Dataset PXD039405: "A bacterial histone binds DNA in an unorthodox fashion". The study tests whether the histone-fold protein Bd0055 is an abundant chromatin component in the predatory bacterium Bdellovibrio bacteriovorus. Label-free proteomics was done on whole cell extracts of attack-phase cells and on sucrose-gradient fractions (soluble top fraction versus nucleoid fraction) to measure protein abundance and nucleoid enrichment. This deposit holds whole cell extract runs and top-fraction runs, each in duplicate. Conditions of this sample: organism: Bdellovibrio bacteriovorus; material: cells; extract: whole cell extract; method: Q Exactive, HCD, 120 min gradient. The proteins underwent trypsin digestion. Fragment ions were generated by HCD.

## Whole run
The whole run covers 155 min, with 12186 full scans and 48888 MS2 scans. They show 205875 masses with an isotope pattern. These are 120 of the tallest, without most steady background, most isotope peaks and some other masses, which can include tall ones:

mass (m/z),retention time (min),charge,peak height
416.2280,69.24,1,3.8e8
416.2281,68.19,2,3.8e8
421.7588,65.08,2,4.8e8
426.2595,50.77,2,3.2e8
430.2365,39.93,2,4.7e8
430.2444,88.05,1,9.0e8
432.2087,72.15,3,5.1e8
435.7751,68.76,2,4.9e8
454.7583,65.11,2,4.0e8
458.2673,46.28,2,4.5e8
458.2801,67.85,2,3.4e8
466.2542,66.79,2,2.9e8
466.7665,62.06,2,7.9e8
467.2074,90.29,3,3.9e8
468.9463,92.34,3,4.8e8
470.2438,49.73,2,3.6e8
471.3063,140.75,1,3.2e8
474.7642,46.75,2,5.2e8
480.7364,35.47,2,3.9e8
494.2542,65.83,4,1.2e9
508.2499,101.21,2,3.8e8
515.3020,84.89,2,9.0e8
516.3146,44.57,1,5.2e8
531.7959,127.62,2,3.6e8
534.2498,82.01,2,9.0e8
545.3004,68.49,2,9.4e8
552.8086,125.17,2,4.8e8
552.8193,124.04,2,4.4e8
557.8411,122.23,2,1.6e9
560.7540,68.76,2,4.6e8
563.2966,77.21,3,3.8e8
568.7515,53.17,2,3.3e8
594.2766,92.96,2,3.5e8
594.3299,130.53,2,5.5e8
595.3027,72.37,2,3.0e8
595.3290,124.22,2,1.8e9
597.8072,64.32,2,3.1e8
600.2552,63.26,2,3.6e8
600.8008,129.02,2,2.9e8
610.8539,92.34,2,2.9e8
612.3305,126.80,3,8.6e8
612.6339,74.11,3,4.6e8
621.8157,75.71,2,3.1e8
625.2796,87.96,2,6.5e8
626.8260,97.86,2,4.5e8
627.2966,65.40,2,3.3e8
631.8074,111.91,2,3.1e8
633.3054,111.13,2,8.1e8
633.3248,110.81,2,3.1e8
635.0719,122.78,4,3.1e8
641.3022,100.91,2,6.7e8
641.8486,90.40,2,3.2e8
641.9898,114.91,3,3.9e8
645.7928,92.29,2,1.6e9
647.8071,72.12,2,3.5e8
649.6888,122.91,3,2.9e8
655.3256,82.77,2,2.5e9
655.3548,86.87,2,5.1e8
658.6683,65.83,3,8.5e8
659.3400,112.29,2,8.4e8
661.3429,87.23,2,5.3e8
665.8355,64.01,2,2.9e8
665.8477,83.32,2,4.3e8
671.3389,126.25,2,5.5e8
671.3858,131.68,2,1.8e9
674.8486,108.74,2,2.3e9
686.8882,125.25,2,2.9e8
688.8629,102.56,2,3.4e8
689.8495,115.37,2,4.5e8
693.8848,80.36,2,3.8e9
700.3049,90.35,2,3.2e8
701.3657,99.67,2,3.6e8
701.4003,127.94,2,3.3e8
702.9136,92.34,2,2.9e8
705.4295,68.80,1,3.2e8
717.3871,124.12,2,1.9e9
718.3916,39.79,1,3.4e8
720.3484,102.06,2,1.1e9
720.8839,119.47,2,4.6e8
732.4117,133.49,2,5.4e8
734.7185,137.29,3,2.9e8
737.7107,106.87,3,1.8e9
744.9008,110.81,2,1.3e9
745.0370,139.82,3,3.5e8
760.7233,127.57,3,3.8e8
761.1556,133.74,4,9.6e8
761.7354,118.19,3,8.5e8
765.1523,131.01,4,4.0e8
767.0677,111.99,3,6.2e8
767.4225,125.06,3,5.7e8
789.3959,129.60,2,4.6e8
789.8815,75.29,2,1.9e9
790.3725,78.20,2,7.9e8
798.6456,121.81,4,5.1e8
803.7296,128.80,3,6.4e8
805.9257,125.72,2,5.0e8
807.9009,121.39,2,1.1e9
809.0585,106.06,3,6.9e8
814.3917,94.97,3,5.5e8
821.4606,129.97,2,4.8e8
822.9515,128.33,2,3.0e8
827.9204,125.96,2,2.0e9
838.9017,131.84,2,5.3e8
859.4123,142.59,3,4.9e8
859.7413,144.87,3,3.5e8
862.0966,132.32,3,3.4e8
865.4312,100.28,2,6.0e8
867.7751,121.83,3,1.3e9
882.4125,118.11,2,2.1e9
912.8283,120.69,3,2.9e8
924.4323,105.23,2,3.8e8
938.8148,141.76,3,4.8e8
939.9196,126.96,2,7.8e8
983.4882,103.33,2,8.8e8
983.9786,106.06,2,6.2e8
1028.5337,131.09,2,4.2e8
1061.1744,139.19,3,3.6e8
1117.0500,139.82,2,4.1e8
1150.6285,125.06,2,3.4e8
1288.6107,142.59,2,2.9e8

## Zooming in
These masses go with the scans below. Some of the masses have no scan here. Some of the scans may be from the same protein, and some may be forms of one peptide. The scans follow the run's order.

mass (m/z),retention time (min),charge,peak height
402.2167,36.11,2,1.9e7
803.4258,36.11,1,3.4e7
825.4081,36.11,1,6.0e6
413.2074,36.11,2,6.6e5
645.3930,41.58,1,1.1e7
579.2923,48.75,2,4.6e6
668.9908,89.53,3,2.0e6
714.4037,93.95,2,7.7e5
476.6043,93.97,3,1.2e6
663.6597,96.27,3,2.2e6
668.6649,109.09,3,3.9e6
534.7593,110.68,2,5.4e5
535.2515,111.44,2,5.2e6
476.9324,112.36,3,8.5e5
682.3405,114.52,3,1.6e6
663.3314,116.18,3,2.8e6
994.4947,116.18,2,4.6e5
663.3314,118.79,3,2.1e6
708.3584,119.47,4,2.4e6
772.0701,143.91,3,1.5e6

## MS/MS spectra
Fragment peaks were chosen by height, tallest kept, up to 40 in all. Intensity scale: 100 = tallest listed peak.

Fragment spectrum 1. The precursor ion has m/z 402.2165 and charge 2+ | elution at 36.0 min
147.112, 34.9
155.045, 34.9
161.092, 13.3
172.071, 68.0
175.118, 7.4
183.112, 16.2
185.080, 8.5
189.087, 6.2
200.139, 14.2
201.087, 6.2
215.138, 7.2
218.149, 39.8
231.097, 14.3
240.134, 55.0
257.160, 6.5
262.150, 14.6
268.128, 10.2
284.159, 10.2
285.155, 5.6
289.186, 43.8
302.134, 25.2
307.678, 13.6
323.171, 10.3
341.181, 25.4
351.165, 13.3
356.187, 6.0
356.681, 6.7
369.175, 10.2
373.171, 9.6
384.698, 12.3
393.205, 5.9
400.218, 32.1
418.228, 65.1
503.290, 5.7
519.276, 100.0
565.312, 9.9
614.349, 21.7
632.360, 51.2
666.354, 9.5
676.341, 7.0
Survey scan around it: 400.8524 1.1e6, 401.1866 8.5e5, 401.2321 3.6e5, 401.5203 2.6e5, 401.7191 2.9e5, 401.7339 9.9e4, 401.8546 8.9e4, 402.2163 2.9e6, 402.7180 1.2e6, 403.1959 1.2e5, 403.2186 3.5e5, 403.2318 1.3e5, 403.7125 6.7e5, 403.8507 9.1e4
Candidate: GNLTEAAK
P(correct): 0.99
From: DNA binding HTH domain-containing protein (Bd1238, Q6MNL0)
What each peak is: 519.276 -> y(5) | 172.071 -> b(2) | 418.228 -> y(4) | 632.360 -> y(6) | 289.186 -> y(3) | 218.149 -> y(2) | 147.112 -> y(1) | 155.045 -> b(2)-NH3 | 400.218 -> y(4)-H2O | 302.134 -> TEA internal | 614.349 -> y(6)-H2O | 231.097 -> TE internal | 200.139 -> y(2)-H2O | 307.678 -> y(6)-H2O++ | 369.175 -> b(4)-NH3 | 268.128 -> b(3)-NH3 | 373.171 -> TEAA internal | 215.138 -> LT internal | 257.160 -> a(3) | 201.087 -> EA internal | 285.155 -> b(3)

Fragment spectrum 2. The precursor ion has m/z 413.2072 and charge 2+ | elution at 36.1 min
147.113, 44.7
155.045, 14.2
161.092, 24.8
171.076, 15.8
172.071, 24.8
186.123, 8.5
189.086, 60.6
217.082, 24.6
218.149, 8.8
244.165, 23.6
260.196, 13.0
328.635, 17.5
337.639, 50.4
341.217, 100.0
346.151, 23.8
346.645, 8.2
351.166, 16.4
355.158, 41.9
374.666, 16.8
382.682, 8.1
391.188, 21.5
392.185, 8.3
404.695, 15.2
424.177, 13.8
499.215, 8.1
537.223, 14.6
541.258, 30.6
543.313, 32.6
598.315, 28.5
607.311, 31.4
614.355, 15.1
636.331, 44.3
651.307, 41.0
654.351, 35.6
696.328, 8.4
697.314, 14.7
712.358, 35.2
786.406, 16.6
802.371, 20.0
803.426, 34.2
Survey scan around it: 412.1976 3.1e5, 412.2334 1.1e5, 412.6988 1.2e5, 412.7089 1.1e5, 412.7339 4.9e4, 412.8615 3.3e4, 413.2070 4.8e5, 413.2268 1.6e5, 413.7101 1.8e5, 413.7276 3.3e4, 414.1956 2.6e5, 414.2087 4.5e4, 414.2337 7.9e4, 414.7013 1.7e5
Relative to scan 1, this peptide measures about 21.98 Da heavier. The peaks in common include that scan's b(2), y(1) and y(2). Shifted by that mass: scan 1's y(5) to 541.258.
Candidate: GNLTEAAK with a sodium ion in place of a proton (+21.982 Da); the site is not settled
P(correct): 0.90
From: DNA binding HTH domain-containing protein (Bd1238, Q6MNL0)
What each peak is: 147.113 -> y(1) | 636.331 -> y(6)-H2O | 541.258 -> y(5) | 172.071 -> b(2) | 404.695 -> p-NH3++ | 537.223 -> b(5) | 155.045 -> b(2)-NH3 | 218.149 -> y(2)

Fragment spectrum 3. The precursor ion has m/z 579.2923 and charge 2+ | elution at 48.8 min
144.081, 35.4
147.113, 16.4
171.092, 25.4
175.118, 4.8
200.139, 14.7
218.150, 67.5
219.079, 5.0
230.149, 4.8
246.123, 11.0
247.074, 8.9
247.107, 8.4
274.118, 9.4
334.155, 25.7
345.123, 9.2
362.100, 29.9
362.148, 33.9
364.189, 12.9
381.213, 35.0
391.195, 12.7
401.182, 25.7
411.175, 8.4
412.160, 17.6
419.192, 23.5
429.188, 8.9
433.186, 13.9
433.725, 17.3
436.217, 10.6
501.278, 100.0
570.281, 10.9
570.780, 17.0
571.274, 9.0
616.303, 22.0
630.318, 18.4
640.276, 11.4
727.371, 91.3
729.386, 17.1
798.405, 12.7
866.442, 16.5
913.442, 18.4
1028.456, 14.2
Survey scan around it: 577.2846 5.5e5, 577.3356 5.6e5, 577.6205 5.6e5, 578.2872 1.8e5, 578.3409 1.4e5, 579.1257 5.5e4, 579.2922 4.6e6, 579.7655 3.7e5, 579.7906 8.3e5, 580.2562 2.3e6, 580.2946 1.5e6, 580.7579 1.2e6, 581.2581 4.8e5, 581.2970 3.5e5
Candidate: QYHIDPSAAR
P(correct): 0.90
From: DNA binding HTH domain-containing protein (Bd1238, Q6MNL0)
What each peak is: 501.278 -> y(5) | 616.303 -> y(6) | 412.160 -> b(3)-NH3 | 433.725 -> y(8)++ | 729.386 -> y(7) | 570.780 -> p-NH3++ | 866.442 -> y(8) | 640.276 -> b(5)-NH3 | 570.281 -> p-H2O++ | 274.118 -> b(2)-H2O | 429.188 -> b(3) | 411.175 -> b(3)-H2O | 175.118 -> y(1)
Probably co-isolated: MDDAPEASAPR (2+), giving 247.074 -> b(2) | 362.100 -> b(3) | 630.318 -> y(6) | 727.371 -> y(7) | 798.405 -> y(8) | 1028.456 -> y(10)

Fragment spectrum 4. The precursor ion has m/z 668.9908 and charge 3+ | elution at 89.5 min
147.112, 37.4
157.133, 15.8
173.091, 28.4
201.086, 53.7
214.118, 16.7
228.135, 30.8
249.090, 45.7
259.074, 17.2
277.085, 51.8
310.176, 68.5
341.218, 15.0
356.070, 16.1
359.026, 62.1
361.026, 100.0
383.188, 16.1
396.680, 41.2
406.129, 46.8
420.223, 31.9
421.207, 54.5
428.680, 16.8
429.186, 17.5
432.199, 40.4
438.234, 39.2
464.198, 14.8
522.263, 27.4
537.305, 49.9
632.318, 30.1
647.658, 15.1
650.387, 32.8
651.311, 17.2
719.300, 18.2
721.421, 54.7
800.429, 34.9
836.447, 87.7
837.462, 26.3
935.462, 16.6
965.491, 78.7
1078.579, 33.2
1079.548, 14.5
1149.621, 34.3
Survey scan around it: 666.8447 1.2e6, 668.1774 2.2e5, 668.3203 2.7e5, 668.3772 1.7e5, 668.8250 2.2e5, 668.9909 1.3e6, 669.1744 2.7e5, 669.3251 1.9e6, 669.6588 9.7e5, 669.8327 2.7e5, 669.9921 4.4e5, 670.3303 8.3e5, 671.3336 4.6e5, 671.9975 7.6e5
Candidate: M(ox)EELEAHAIEN(deam)AIVQYK
P(correct): 0.99
From: DNA binding HTH domain-containing protein (Bd1238, Q6MNL0)
What each peak is: 836.447 -> y(7) | 965.491 -> y(8) | 310.176 -> y(2) | 721.421 -> y(6) | 421.207 -> y(3)-NH3 | 201.086 -> EA internal | 277.085 -> b(2) | 537.305 -> y(4) | 406.129 -> b(3) | 249.090 -> a(2) | 438.234 -> y(3) | 147.112 -> y(1) | 800.429 -> y(14)++ | 1149.621 -> y(10) | 1078.579 -> y(9) | 650.387 -> y(5) | 420.223 -> y(3)-H2O | 228.135 -> VQ internal | 173.091 -> EA-CO internal | 719.300 -> b(6) | 259.074 -> b(2)-H2O | 428.680 -> b(7)++ | 647.658 -> p-CH4SO+++ | 341.218 -> IVQ internal | 464.198 -> b(8)++

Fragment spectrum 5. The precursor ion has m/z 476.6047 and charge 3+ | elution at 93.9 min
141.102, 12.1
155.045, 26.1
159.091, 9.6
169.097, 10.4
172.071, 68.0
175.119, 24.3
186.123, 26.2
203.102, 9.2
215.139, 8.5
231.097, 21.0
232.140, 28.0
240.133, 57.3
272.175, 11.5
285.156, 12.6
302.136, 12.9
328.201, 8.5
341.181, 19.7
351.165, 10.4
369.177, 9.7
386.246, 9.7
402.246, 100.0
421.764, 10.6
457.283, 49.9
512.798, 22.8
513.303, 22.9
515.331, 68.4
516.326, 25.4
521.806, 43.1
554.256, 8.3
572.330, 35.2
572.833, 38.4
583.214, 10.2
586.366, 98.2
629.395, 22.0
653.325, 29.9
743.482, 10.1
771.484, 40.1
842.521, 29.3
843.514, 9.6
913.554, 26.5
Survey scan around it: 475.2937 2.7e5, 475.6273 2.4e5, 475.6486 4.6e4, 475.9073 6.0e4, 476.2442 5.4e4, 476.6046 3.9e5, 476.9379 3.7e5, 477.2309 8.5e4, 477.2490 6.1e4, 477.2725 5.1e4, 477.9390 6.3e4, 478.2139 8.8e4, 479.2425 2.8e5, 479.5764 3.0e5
Against scan 1, the neutral mass is about 624.37 Da heavier. Shared peaks include scan 1's b(2) and b(3). Shifted by that mass: scan 1's y(1) to 771.484 (y(7) here), y(2) to 842.521 (y(8) here), y(3) to 913.554 (y(9) here).
Candidate: GNLTEAAK(cam)ALGIGR
P(correct): 0.90
From: DNA binding HTH domain-containing protein (Bd1238, Q6MNL0)
What each peak is: 402.246 -> y(4) | 586.366 -> y(6) | 515.331 -> y(5) | 172.071 -> b(2) | 457.283 -> y(9)++ | 521.806 -> y(10)++ | 771.484 -> y(7) | 572.833 -> y(11)++ M+1 | 572.330 -> y(11)++ | 842.521 -> y(8) | 232.140 -> y(2) | 913.554 -> y(9) | 155.045 -> b(2)-NH3 | 175.119 -> y(1) | 513.303 -> y(10)-H2O++ M+1 | 512.798 -> y(10)-H2O++ | 231.097 -> TE internal | 302.136 -> TEA internal | 285.156 -> b(3) | 421.764 -> y(8)++ | 386.246 -> y(7)++ | 369.177 -> b(4)-NH3 | 203.102 -> TE-CO internal | 328.201 -> y(3)-NH3 | 215.139 -> LT internal

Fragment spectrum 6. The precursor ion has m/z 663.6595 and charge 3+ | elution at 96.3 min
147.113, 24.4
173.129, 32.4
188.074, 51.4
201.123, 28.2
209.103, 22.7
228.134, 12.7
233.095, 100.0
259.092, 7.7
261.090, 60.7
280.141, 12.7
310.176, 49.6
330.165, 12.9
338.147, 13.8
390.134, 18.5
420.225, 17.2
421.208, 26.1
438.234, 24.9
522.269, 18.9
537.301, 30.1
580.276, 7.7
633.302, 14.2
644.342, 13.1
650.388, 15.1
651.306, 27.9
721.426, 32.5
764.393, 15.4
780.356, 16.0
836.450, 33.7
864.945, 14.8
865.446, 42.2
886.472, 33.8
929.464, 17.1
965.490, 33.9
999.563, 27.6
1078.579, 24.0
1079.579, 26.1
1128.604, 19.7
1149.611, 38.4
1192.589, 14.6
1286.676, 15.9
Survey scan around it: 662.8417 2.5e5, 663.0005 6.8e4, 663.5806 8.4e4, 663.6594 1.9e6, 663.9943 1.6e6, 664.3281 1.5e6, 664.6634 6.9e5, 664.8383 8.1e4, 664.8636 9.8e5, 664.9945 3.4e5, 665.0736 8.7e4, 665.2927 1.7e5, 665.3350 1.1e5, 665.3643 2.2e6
Against scan 4, this peptide measures about 15.99 Da lighter. The peaks in common include scan 4's y(3), y(4), y(5), y(6), y(7), y(8), y(9) and y(10). Moved by the same mass: scan 4's b(2) to 261.090, b(3) to 390.134.
Candidate: MEELEAHAIEN(deam)AIVQYK
P(correct): 0.99
From: DNA binding HTH domain-containing protein (Bd1238, Q6MNL0)
What each peak is: 233.095 -> a(2) | 261.090 -> b(2) | 310.176 -> y(2) | 1149.611 -> y(10) | 965.490 -> y(8) | 836.450 -> y(7) | 721.426 -> y(6) | 537.301 -> y(4) | 421.208 -> y(3)-NH3 | 1079.579 -> y(9) M+1 | 438.234 -> y(3) | 147.113 -> y(1) | 1078.579 -> y(9) | 209.103 -> AH internal | 390.134 -> b(3) | 420.225 -> y(3)-H2O | 929.464 -> y(16)++ | 1286.676 -> y(11) | 650.388 -> y(5) | 864.945 -> y(15)++ | 338.147 -> EAH internal | 228.134 -> VQ internal | 280.141 -> AHA internal | 259.092 -> EE internal

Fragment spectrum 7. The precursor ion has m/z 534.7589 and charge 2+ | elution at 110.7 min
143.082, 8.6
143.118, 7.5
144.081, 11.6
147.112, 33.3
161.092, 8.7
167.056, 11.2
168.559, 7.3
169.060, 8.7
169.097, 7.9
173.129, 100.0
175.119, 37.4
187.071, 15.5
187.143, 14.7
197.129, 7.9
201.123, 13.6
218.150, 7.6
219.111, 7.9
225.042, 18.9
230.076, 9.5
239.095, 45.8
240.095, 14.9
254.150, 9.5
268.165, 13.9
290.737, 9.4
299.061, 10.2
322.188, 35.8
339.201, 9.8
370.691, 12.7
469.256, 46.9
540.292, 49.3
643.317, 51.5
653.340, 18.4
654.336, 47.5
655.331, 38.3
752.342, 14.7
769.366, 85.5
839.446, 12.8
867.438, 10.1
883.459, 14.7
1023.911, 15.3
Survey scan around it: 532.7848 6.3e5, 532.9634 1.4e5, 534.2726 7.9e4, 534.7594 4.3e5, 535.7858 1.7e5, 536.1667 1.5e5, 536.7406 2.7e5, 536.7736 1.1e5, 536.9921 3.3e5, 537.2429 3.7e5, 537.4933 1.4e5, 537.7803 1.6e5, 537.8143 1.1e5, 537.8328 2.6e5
Candidate: EGLDNAFFR
P(correct): 0.99
From: DNA binding HTH domain-containing protein (Bd1238, Q6MNL0)
What each peak is: 769.366 -> y(6) | 540.292 -> y(4) | 654.336 -> y(5) | 469.256 -> y(3) | 175.119 -> y(1) | 322.188 -> y(2) | 187.071 -> b(2) | 752.342 -> y(6)-NH3 | 169.060 -> b(2)-H2O

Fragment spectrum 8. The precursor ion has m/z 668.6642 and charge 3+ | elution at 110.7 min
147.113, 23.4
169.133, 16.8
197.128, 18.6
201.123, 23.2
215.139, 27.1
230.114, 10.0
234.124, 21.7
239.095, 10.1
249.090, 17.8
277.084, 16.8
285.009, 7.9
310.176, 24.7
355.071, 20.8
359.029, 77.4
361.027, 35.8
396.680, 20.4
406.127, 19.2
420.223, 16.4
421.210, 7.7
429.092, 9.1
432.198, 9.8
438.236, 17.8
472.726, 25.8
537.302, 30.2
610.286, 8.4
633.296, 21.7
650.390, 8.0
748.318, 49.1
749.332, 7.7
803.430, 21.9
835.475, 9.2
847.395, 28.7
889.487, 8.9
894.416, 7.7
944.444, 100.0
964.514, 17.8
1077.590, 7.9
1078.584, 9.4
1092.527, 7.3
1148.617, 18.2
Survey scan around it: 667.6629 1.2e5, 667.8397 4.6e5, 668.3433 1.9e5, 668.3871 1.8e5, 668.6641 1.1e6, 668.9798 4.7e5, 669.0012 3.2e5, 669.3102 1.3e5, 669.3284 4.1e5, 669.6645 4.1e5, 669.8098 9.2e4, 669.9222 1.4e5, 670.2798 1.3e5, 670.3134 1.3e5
Against scan 4, this peptide measures about 0.98 Da lighter. Recurring here: that scan's b(2), b(3), y(1), y(2), y(3), y(4) and y(5). Moved by the same mass: that scan's y(7) to 835.475, y(8) to 964.514, y(9) to 1077.590, y(10) to 1148.617.
Candidate: M(ox)EELEAHAIENAIVQYK
P(correct): 0.99
From: DNA binding HTH domain-containing protein (Bd1238, Q6MNL0)
What each peak is: 537.302 -> y(4) | 310.176 -> y(2) | 147.113 -> y(1) | 406.127 -> b(3) | 1148.617 -> y(10) | 249.090 -> a(2) | 964.514 -> y(8) | 438.236 -> y(3) | 277.084 -> b(2) | 420.223 -> y(3)-H2O | 1078.584 -> y(9) M+1 | 835.475 -> y(7) | 650.390 -> y(5) | 1077.590 -> y(9) | 421.210 -> y(3)-NH3

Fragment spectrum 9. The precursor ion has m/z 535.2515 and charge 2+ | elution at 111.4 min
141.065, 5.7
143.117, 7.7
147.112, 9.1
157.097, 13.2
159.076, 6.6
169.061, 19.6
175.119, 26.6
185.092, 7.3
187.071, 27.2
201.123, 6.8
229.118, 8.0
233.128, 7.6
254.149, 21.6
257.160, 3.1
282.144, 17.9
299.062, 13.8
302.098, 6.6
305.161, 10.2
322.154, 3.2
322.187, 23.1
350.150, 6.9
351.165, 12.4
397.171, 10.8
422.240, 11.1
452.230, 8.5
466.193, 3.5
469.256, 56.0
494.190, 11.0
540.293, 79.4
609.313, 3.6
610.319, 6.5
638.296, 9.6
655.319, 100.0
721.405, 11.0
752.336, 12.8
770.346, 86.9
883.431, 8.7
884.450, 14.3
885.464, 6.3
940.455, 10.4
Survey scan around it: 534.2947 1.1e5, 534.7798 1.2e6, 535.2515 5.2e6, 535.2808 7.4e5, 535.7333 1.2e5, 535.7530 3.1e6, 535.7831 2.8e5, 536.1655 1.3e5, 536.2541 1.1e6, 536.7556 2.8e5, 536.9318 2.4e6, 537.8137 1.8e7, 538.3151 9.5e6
Relative to scan 7, the neutral mass is about 0.99 Da heavier. The peaks in common include scan 7's b(2), y(1), y(2), y(3) and y(4). Moved by the same mass: that scan's y(5) to 655.319, y(6) to 770.346.
Candidate: EGLDN(deam)AFFR
P(correct): 0.99
From: DNA binding HTH domain-containing protein (Bd1238, Q6MNL0)
What each peak is: 655.319 -> y(5) | 770.346 -> y(6) | 540.293 -> y(4) | 469.256 -> y(3) | 187.071 -> b(2) | 175.119 -> y(1) | 322.187 -> y(2) | 169.061 -> b(2)-H2O | 282.144 -> b(3)-H2O | 752.336 -> y(6)-H2O | 397.171 -> b(4)-H2O | 940.455 -> y(8) | 305.161 -> y(2)-NH3 | 638.296 -> y(5)-NH3 | 883.431 -> y(7) | 452.230 -> y(3)-NH3 | 229.118 -> LD internal | 201.123 -> LD-CO internal | 159.076 -> a(2) | 302.098 -> DN(deam)A internal

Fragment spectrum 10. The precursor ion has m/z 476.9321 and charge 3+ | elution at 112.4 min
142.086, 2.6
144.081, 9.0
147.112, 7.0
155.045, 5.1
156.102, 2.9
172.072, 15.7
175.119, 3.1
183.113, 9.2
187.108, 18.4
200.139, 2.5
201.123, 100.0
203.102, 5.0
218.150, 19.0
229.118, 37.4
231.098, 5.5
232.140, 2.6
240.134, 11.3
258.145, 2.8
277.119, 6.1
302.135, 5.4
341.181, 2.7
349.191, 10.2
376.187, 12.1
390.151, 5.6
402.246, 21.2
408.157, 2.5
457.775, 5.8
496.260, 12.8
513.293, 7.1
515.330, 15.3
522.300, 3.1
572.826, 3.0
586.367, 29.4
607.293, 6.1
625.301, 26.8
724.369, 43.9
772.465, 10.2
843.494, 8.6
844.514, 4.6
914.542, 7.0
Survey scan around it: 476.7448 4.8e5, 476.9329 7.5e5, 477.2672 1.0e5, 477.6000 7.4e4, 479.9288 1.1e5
Compared with scan 5, this peptide measures about 0.98 Da heavier. Recurring here: scan 5's b(2), y(1), y(2), y(4), y(5) and y(6). Shifted by that mass, divided by the ion's charge: that scan's y(7) to 772.465, y(9) to 914.542, y(9)++ to 457.775, y(10)++ to 522.300, y(11)++ to 572.826.
Candidate: GNLTEAAK(cm)ALGIGR
P(correct): 0.75
From: DNA binding HTH domain-containing protein (Bd1238, Q6MNL0), if the peptide is right
What each peak is: 586.367 -> y(6) | 402.246 -> y(4) | 172.072 -> b(2) | 515.330 -> y(5) | 772.465 -> y(7) | 513.293 -> y(10)-H2O++ | 914.542 -> y(9) | 457.775 -> y(9)++ | 302.135 -> TEA internal | 155.045 -> b(2)-NH3 | 175.119 -> y(1) | 522.300 -> y(10)++ | 572.826 -> y(11)++ | 232.140 -> y(2)

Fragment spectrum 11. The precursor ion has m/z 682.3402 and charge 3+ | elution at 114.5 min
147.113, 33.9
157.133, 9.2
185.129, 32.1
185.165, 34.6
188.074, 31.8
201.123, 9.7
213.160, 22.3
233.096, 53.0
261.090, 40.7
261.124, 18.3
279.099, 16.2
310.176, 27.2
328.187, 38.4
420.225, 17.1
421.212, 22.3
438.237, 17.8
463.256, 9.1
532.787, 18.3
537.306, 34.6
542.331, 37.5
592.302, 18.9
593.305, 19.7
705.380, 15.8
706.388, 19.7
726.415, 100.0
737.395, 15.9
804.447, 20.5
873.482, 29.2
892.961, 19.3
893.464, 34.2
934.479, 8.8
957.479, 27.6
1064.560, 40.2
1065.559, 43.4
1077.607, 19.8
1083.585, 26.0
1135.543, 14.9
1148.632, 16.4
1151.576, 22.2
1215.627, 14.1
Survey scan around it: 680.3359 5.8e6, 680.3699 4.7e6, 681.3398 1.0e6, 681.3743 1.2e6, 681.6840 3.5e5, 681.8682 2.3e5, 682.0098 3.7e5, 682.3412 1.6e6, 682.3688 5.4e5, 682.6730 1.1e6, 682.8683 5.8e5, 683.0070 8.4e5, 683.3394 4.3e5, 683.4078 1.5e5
Compared with scan 8, this peptide measures about 41.03 Da heavier. Recurring here: scan 8's y(1), y(2), y(3), y(4), y(9) and y(10).
Candidate: MEELEAH(cam)AIENAIVQYK
P(correct): 0.50
Other candidates: MEE(cam)LEAHAIENAIVQYK [0.10]; MEELE(cam)AHAIENAIVQYK [0.10]
Positional isomers that this scan does not fully resolve.
From: DNA binding HTH domain-containing protein (Bd1238, Q6MNL0), if the peptide is right
What each peak is, taking the likeliest candidate: 233.096 -> a(2) | 261.090 -> b(2) | 537.306 -> y(4) | 893.464 -> y(15)++ M+1 | 147.113 -> y(1) | 957.479 -> y(16)++ | 310.176 -> y(2) | 421.212 -> y(3)-NH3 | 1077.607 -> y(9) | 892.961 -> y(15)++ | 438.237 -> y(3) | 420.225 -> y(3)-H2O | 1148.632 -> y(10)

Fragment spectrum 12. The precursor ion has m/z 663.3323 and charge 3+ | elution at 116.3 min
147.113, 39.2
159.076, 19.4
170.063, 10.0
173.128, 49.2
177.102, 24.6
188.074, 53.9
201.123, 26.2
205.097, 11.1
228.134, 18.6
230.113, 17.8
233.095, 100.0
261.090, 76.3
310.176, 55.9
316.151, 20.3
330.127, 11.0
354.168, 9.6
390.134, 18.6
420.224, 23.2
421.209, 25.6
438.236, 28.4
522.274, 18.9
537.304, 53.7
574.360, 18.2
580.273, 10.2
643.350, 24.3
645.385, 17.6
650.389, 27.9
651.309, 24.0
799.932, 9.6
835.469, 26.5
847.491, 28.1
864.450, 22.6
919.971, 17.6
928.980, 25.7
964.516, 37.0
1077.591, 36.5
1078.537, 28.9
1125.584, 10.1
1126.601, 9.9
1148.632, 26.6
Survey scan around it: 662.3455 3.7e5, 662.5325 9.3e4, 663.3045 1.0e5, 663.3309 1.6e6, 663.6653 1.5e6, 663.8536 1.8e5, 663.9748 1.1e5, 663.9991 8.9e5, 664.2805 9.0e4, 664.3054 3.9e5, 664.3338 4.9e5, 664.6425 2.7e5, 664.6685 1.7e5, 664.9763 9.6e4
Compared with scan 6, this peptide measures about 0.98 Da lighter. The peaks in common include that scan's b(2), b(3), y(1), y(2), y(3), y(4) and y(5). Shifted by that mass, divided by the ion's charge: that scan's y(7) to 835.469, y(8) to 964.516, y(9) to 1077.591, y(10) to 1148.632, y(15)++ to 864.450.
Candidate: MEELEAHAIENAIVQYK
P(correct): 0.99
From: DNA binding HTH domain-containing protein (Bd1238, Q6MNL0)
What each peak is: 233.095 -> a(2) | 261.090 -> b(2) | 310.176 -> y(2) | 537.304 -> y(4) | 147.113 -> y(1) | 964.516 -> y(8) | 1077.591 -> y(9) | 438.236 -> y(3) | 650.389 -> y(5) | 1148.632 -> y(10) | 835.469 -> y(7) | 928.980 -> y(16)++ | 421.209 -> y(3)-NH3 | 643.350 -> y(11)++ | 420.224 -> y(3)-H2O | 864.450 -> y(15)++ | 228.134 -> VQ internal | 390.134 -> b(3) | 919.971 -> y(16)-H2O++ | 799.932 -> y(14)++

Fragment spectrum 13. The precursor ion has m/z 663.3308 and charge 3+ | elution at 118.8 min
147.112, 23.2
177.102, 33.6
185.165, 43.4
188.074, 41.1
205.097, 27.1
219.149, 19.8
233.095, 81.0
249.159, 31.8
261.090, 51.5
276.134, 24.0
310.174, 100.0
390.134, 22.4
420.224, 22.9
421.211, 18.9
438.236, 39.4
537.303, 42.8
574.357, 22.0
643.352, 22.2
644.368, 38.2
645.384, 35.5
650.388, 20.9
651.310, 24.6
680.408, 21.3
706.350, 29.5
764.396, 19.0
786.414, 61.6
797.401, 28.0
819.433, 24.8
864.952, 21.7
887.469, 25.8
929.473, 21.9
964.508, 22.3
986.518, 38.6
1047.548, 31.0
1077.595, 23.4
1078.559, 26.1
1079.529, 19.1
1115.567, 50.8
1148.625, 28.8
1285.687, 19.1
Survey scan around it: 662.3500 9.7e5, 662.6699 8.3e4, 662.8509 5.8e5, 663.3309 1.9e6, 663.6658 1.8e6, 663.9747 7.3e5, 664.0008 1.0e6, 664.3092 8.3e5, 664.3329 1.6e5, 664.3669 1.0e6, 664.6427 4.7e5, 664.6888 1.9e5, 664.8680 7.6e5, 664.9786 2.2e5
Same precursor as scan 12, but 2 min later. Recurring here: that scan's y(2), y(3), y(4), y(5), y(8), y(9), y(10) and y(11)++.
Candidate: MEELEAHAIENAIVQYK
P(correct): 0.99
From: DNA binding HTH domain-containing protein (Bd1238, Q6MNL0)
What each peak is: 310.174 -> y(2) | 233.095 -> a(2) | 261.090 -> b(2) | 537.303 -> y(4) | 438.236 -> y(3) | 1148.625 -> y(10) | 1077.595 -> y(9) | 147.112 -> y(1) | 420.224 -> y(3)-H2O | 390.134 -> b(3) | 964.508 -> y(8) | 643.352 -> y(11)++ | 650.388 -> y(5) | 1285.687 -> y(11) | 421.211 -> y(3)-NH3

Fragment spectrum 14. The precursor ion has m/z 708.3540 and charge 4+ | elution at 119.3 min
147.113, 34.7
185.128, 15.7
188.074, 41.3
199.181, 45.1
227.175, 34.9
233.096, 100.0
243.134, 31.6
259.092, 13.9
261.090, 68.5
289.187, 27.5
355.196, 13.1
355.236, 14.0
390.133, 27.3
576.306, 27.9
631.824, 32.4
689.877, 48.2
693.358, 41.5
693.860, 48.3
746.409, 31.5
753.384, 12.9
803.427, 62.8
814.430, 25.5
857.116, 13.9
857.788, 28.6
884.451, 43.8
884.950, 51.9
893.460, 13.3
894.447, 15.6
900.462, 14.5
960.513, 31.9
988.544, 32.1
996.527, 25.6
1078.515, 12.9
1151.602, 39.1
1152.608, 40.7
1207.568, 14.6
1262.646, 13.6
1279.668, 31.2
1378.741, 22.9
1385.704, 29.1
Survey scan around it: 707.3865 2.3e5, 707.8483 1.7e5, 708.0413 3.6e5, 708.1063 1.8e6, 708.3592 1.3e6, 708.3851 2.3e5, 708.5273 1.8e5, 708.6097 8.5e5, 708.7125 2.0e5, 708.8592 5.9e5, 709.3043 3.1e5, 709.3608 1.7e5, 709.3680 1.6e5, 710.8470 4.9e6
Candidate: MEELEAHAIENAIVQYK(cm)GNLTEAAK
P(correct): 0.40
From: DNA binding HTH domain-containing protein (Bd1238, Q6MNL0), if the peptide is right
What each peak is: 233.096 -> a(2) | 261.090 -> b(2) | 803.427 -> y(8) | 1152.608 -> y(10) | 147.113 -> y(1) | 631.824 -> y(11)-H2O++ | 960.513 -> y(17)++ | 243.134 -> EL internal | 746.409 -> y(7) | 289.187 -> y(3) | 390.133 -> b(3) | 814.430 -> y(22)+++ | 185.128 -> AI internal | 900.462 -> y(24)+++ | 259.092 -> EE internal | 1262.646 -> y(11)-H2O

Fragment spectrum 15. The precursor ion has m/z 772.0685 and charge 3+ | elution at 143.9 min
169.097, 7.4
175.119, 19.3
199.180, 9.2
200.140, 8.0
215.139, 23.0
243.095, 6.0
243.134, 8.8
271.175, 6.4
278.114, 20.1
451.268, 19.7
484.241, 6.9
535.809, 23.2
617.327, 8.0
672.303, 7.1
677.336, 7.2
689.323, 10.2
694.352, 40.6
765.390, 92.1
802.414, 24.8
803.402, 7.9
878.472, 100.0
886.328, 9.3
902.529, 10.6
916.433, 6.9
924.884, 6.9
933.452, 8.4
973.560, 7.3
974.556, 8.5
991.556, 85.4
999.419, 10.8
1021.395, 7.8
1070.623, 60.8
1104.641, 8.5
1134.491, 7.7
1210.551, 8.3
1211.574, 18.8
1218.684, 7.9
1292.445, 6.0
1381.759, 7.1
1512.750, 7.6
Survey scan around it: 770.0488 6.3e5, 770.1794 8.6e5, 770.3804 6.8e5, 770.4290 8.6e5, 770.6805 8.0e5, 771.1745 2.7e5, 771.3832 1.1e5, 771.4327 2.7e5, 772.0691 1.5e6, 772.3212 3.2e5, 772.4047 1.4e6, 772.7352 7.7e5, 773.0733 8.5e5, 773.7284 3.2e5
Candidate: IEGGAFNIMYNILLANEYIR
P(correct): 0.99
From: Lipoprotein (Bd0193, Q6MR99)
What each peak is: 878.472 -> y(7) | 765.390 -> y(6) | 991.556 -> y(8) | 694.352 -> y(5) | 802.414 -> b(8) | 215.139 -> a(2) | 278.114 -> YN internal | 451.268 -> y(3) | 175.119 -> y(1) | 689.323 -> b(7) | 243.134 -> b(2) | 1104.641 -> y(9) | 933.452 -> b(9) | 1210.551 -> b(11) | 1218.684 -> y(10) | 672.303 -> b(7)-NH3 | 1381.759 -> y(11) | 271.175 -> y(2)-NH3

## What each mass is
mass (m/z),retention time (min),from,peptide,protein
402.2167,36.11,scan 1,GNLTEAAK,DNA binding HTH domain-containing protein (Q6MNL0)
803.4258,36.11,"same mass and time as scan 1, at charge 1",GNLTEAAK,DNA binding HTH domain-containing protein (Q6MNL0)
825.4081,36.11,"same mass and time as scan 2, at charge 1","GNLTEAAK plus a sodium ion in place of a proton (+21.982 Da), site not determined",DNA binding HTH domain-containing protein (Q6MNL0)
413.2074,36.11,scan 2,GNLTEAAK + a sodium ion in place of a proton (+21.982 Da) (site open),DNA binding HTH domain-containing protein (Q6MNL0)
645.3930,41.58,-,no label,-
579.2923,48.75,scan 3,QYHIDPSAAR,DNA binding HTH domain-containing protein (Q6MNL0)
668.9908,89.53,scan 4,M(ox)EELEAHAIEN(deam)AIVQYK,DNA binding HTH domain-containing protein (Q6MNL0)
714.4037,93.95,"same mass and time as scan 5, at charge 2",GNLTEAAK(cam)ALGIGR,DNA binding HTH domain-containing protein (Q6MNL0)
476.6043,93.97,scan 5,GNLTEAAK(cam)ALGIGR,DNA binding HTH domain-containing protein (Q6MNL0)
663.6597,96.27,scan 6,MEELEAHAIEN(deam)AIVQYK,DNA binding HTH domain-containing protein (Q6MNL0)
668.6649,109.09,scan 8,M(ox)EELEAHAIENAIVQYK,DNA binding HTH domain-containing protein (Q6MNL0)
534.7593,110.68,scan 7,EGLDNAFFR,DNA binding HTH domain-containing protein (Q6MNL0)
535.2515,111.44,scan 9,EGLDN(deam)AFFR,DNA binding HTH domain-containing protein (Q6MNL0)
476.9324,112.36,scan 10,GNLTEAAK(cm)ALGIGR (uncertain),"DNA binding HTH domain-containing protein (Q6MNL0), if the peptide is right"
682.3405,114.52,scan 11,MEELEAH(cam)AIENAIVQYK (uncertain),"DNA binding HTH domain-containing protein (Q6MNL0), if the peptide is right"
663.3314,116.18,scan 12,MEELEAHAIENAIVQYK,DNA binding HTH domain-containing protein (Q6MNL0)
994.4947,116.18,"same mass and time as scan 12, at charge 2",MEELEAHAIENAIVQYK,DNA binding HTH domain-containing protein (Q6MNL0)
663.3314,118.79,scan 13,MEELEAHAIENAIVQYK,DNA binding HTH domain-containing protein (Q6MNL0)
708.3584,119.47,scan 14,MEELEAHAIENAIVQYK(cm)GNLTEAAK (only a guess),"DNA binding HTH domain-containing protein (Q6MNL0), if the peptide is right"
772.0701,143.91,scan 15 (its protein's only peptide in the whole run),IEGGAFNIMYNILLANEYIR,Lipoprotein (Q6MR99) (rests on one peptide)

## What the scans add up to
- Scans 1, 2, 3, 4, 5, 6, 7, 8, 9, 12 and 13: 5 peptides of DNA binding HTH domain-containing protein (Bd1238, Q6MNL0). These scans cover residues 40-48, 90-120 and 129-138 of its 144 residues. Scans 10, 11 and 14 may belong here too.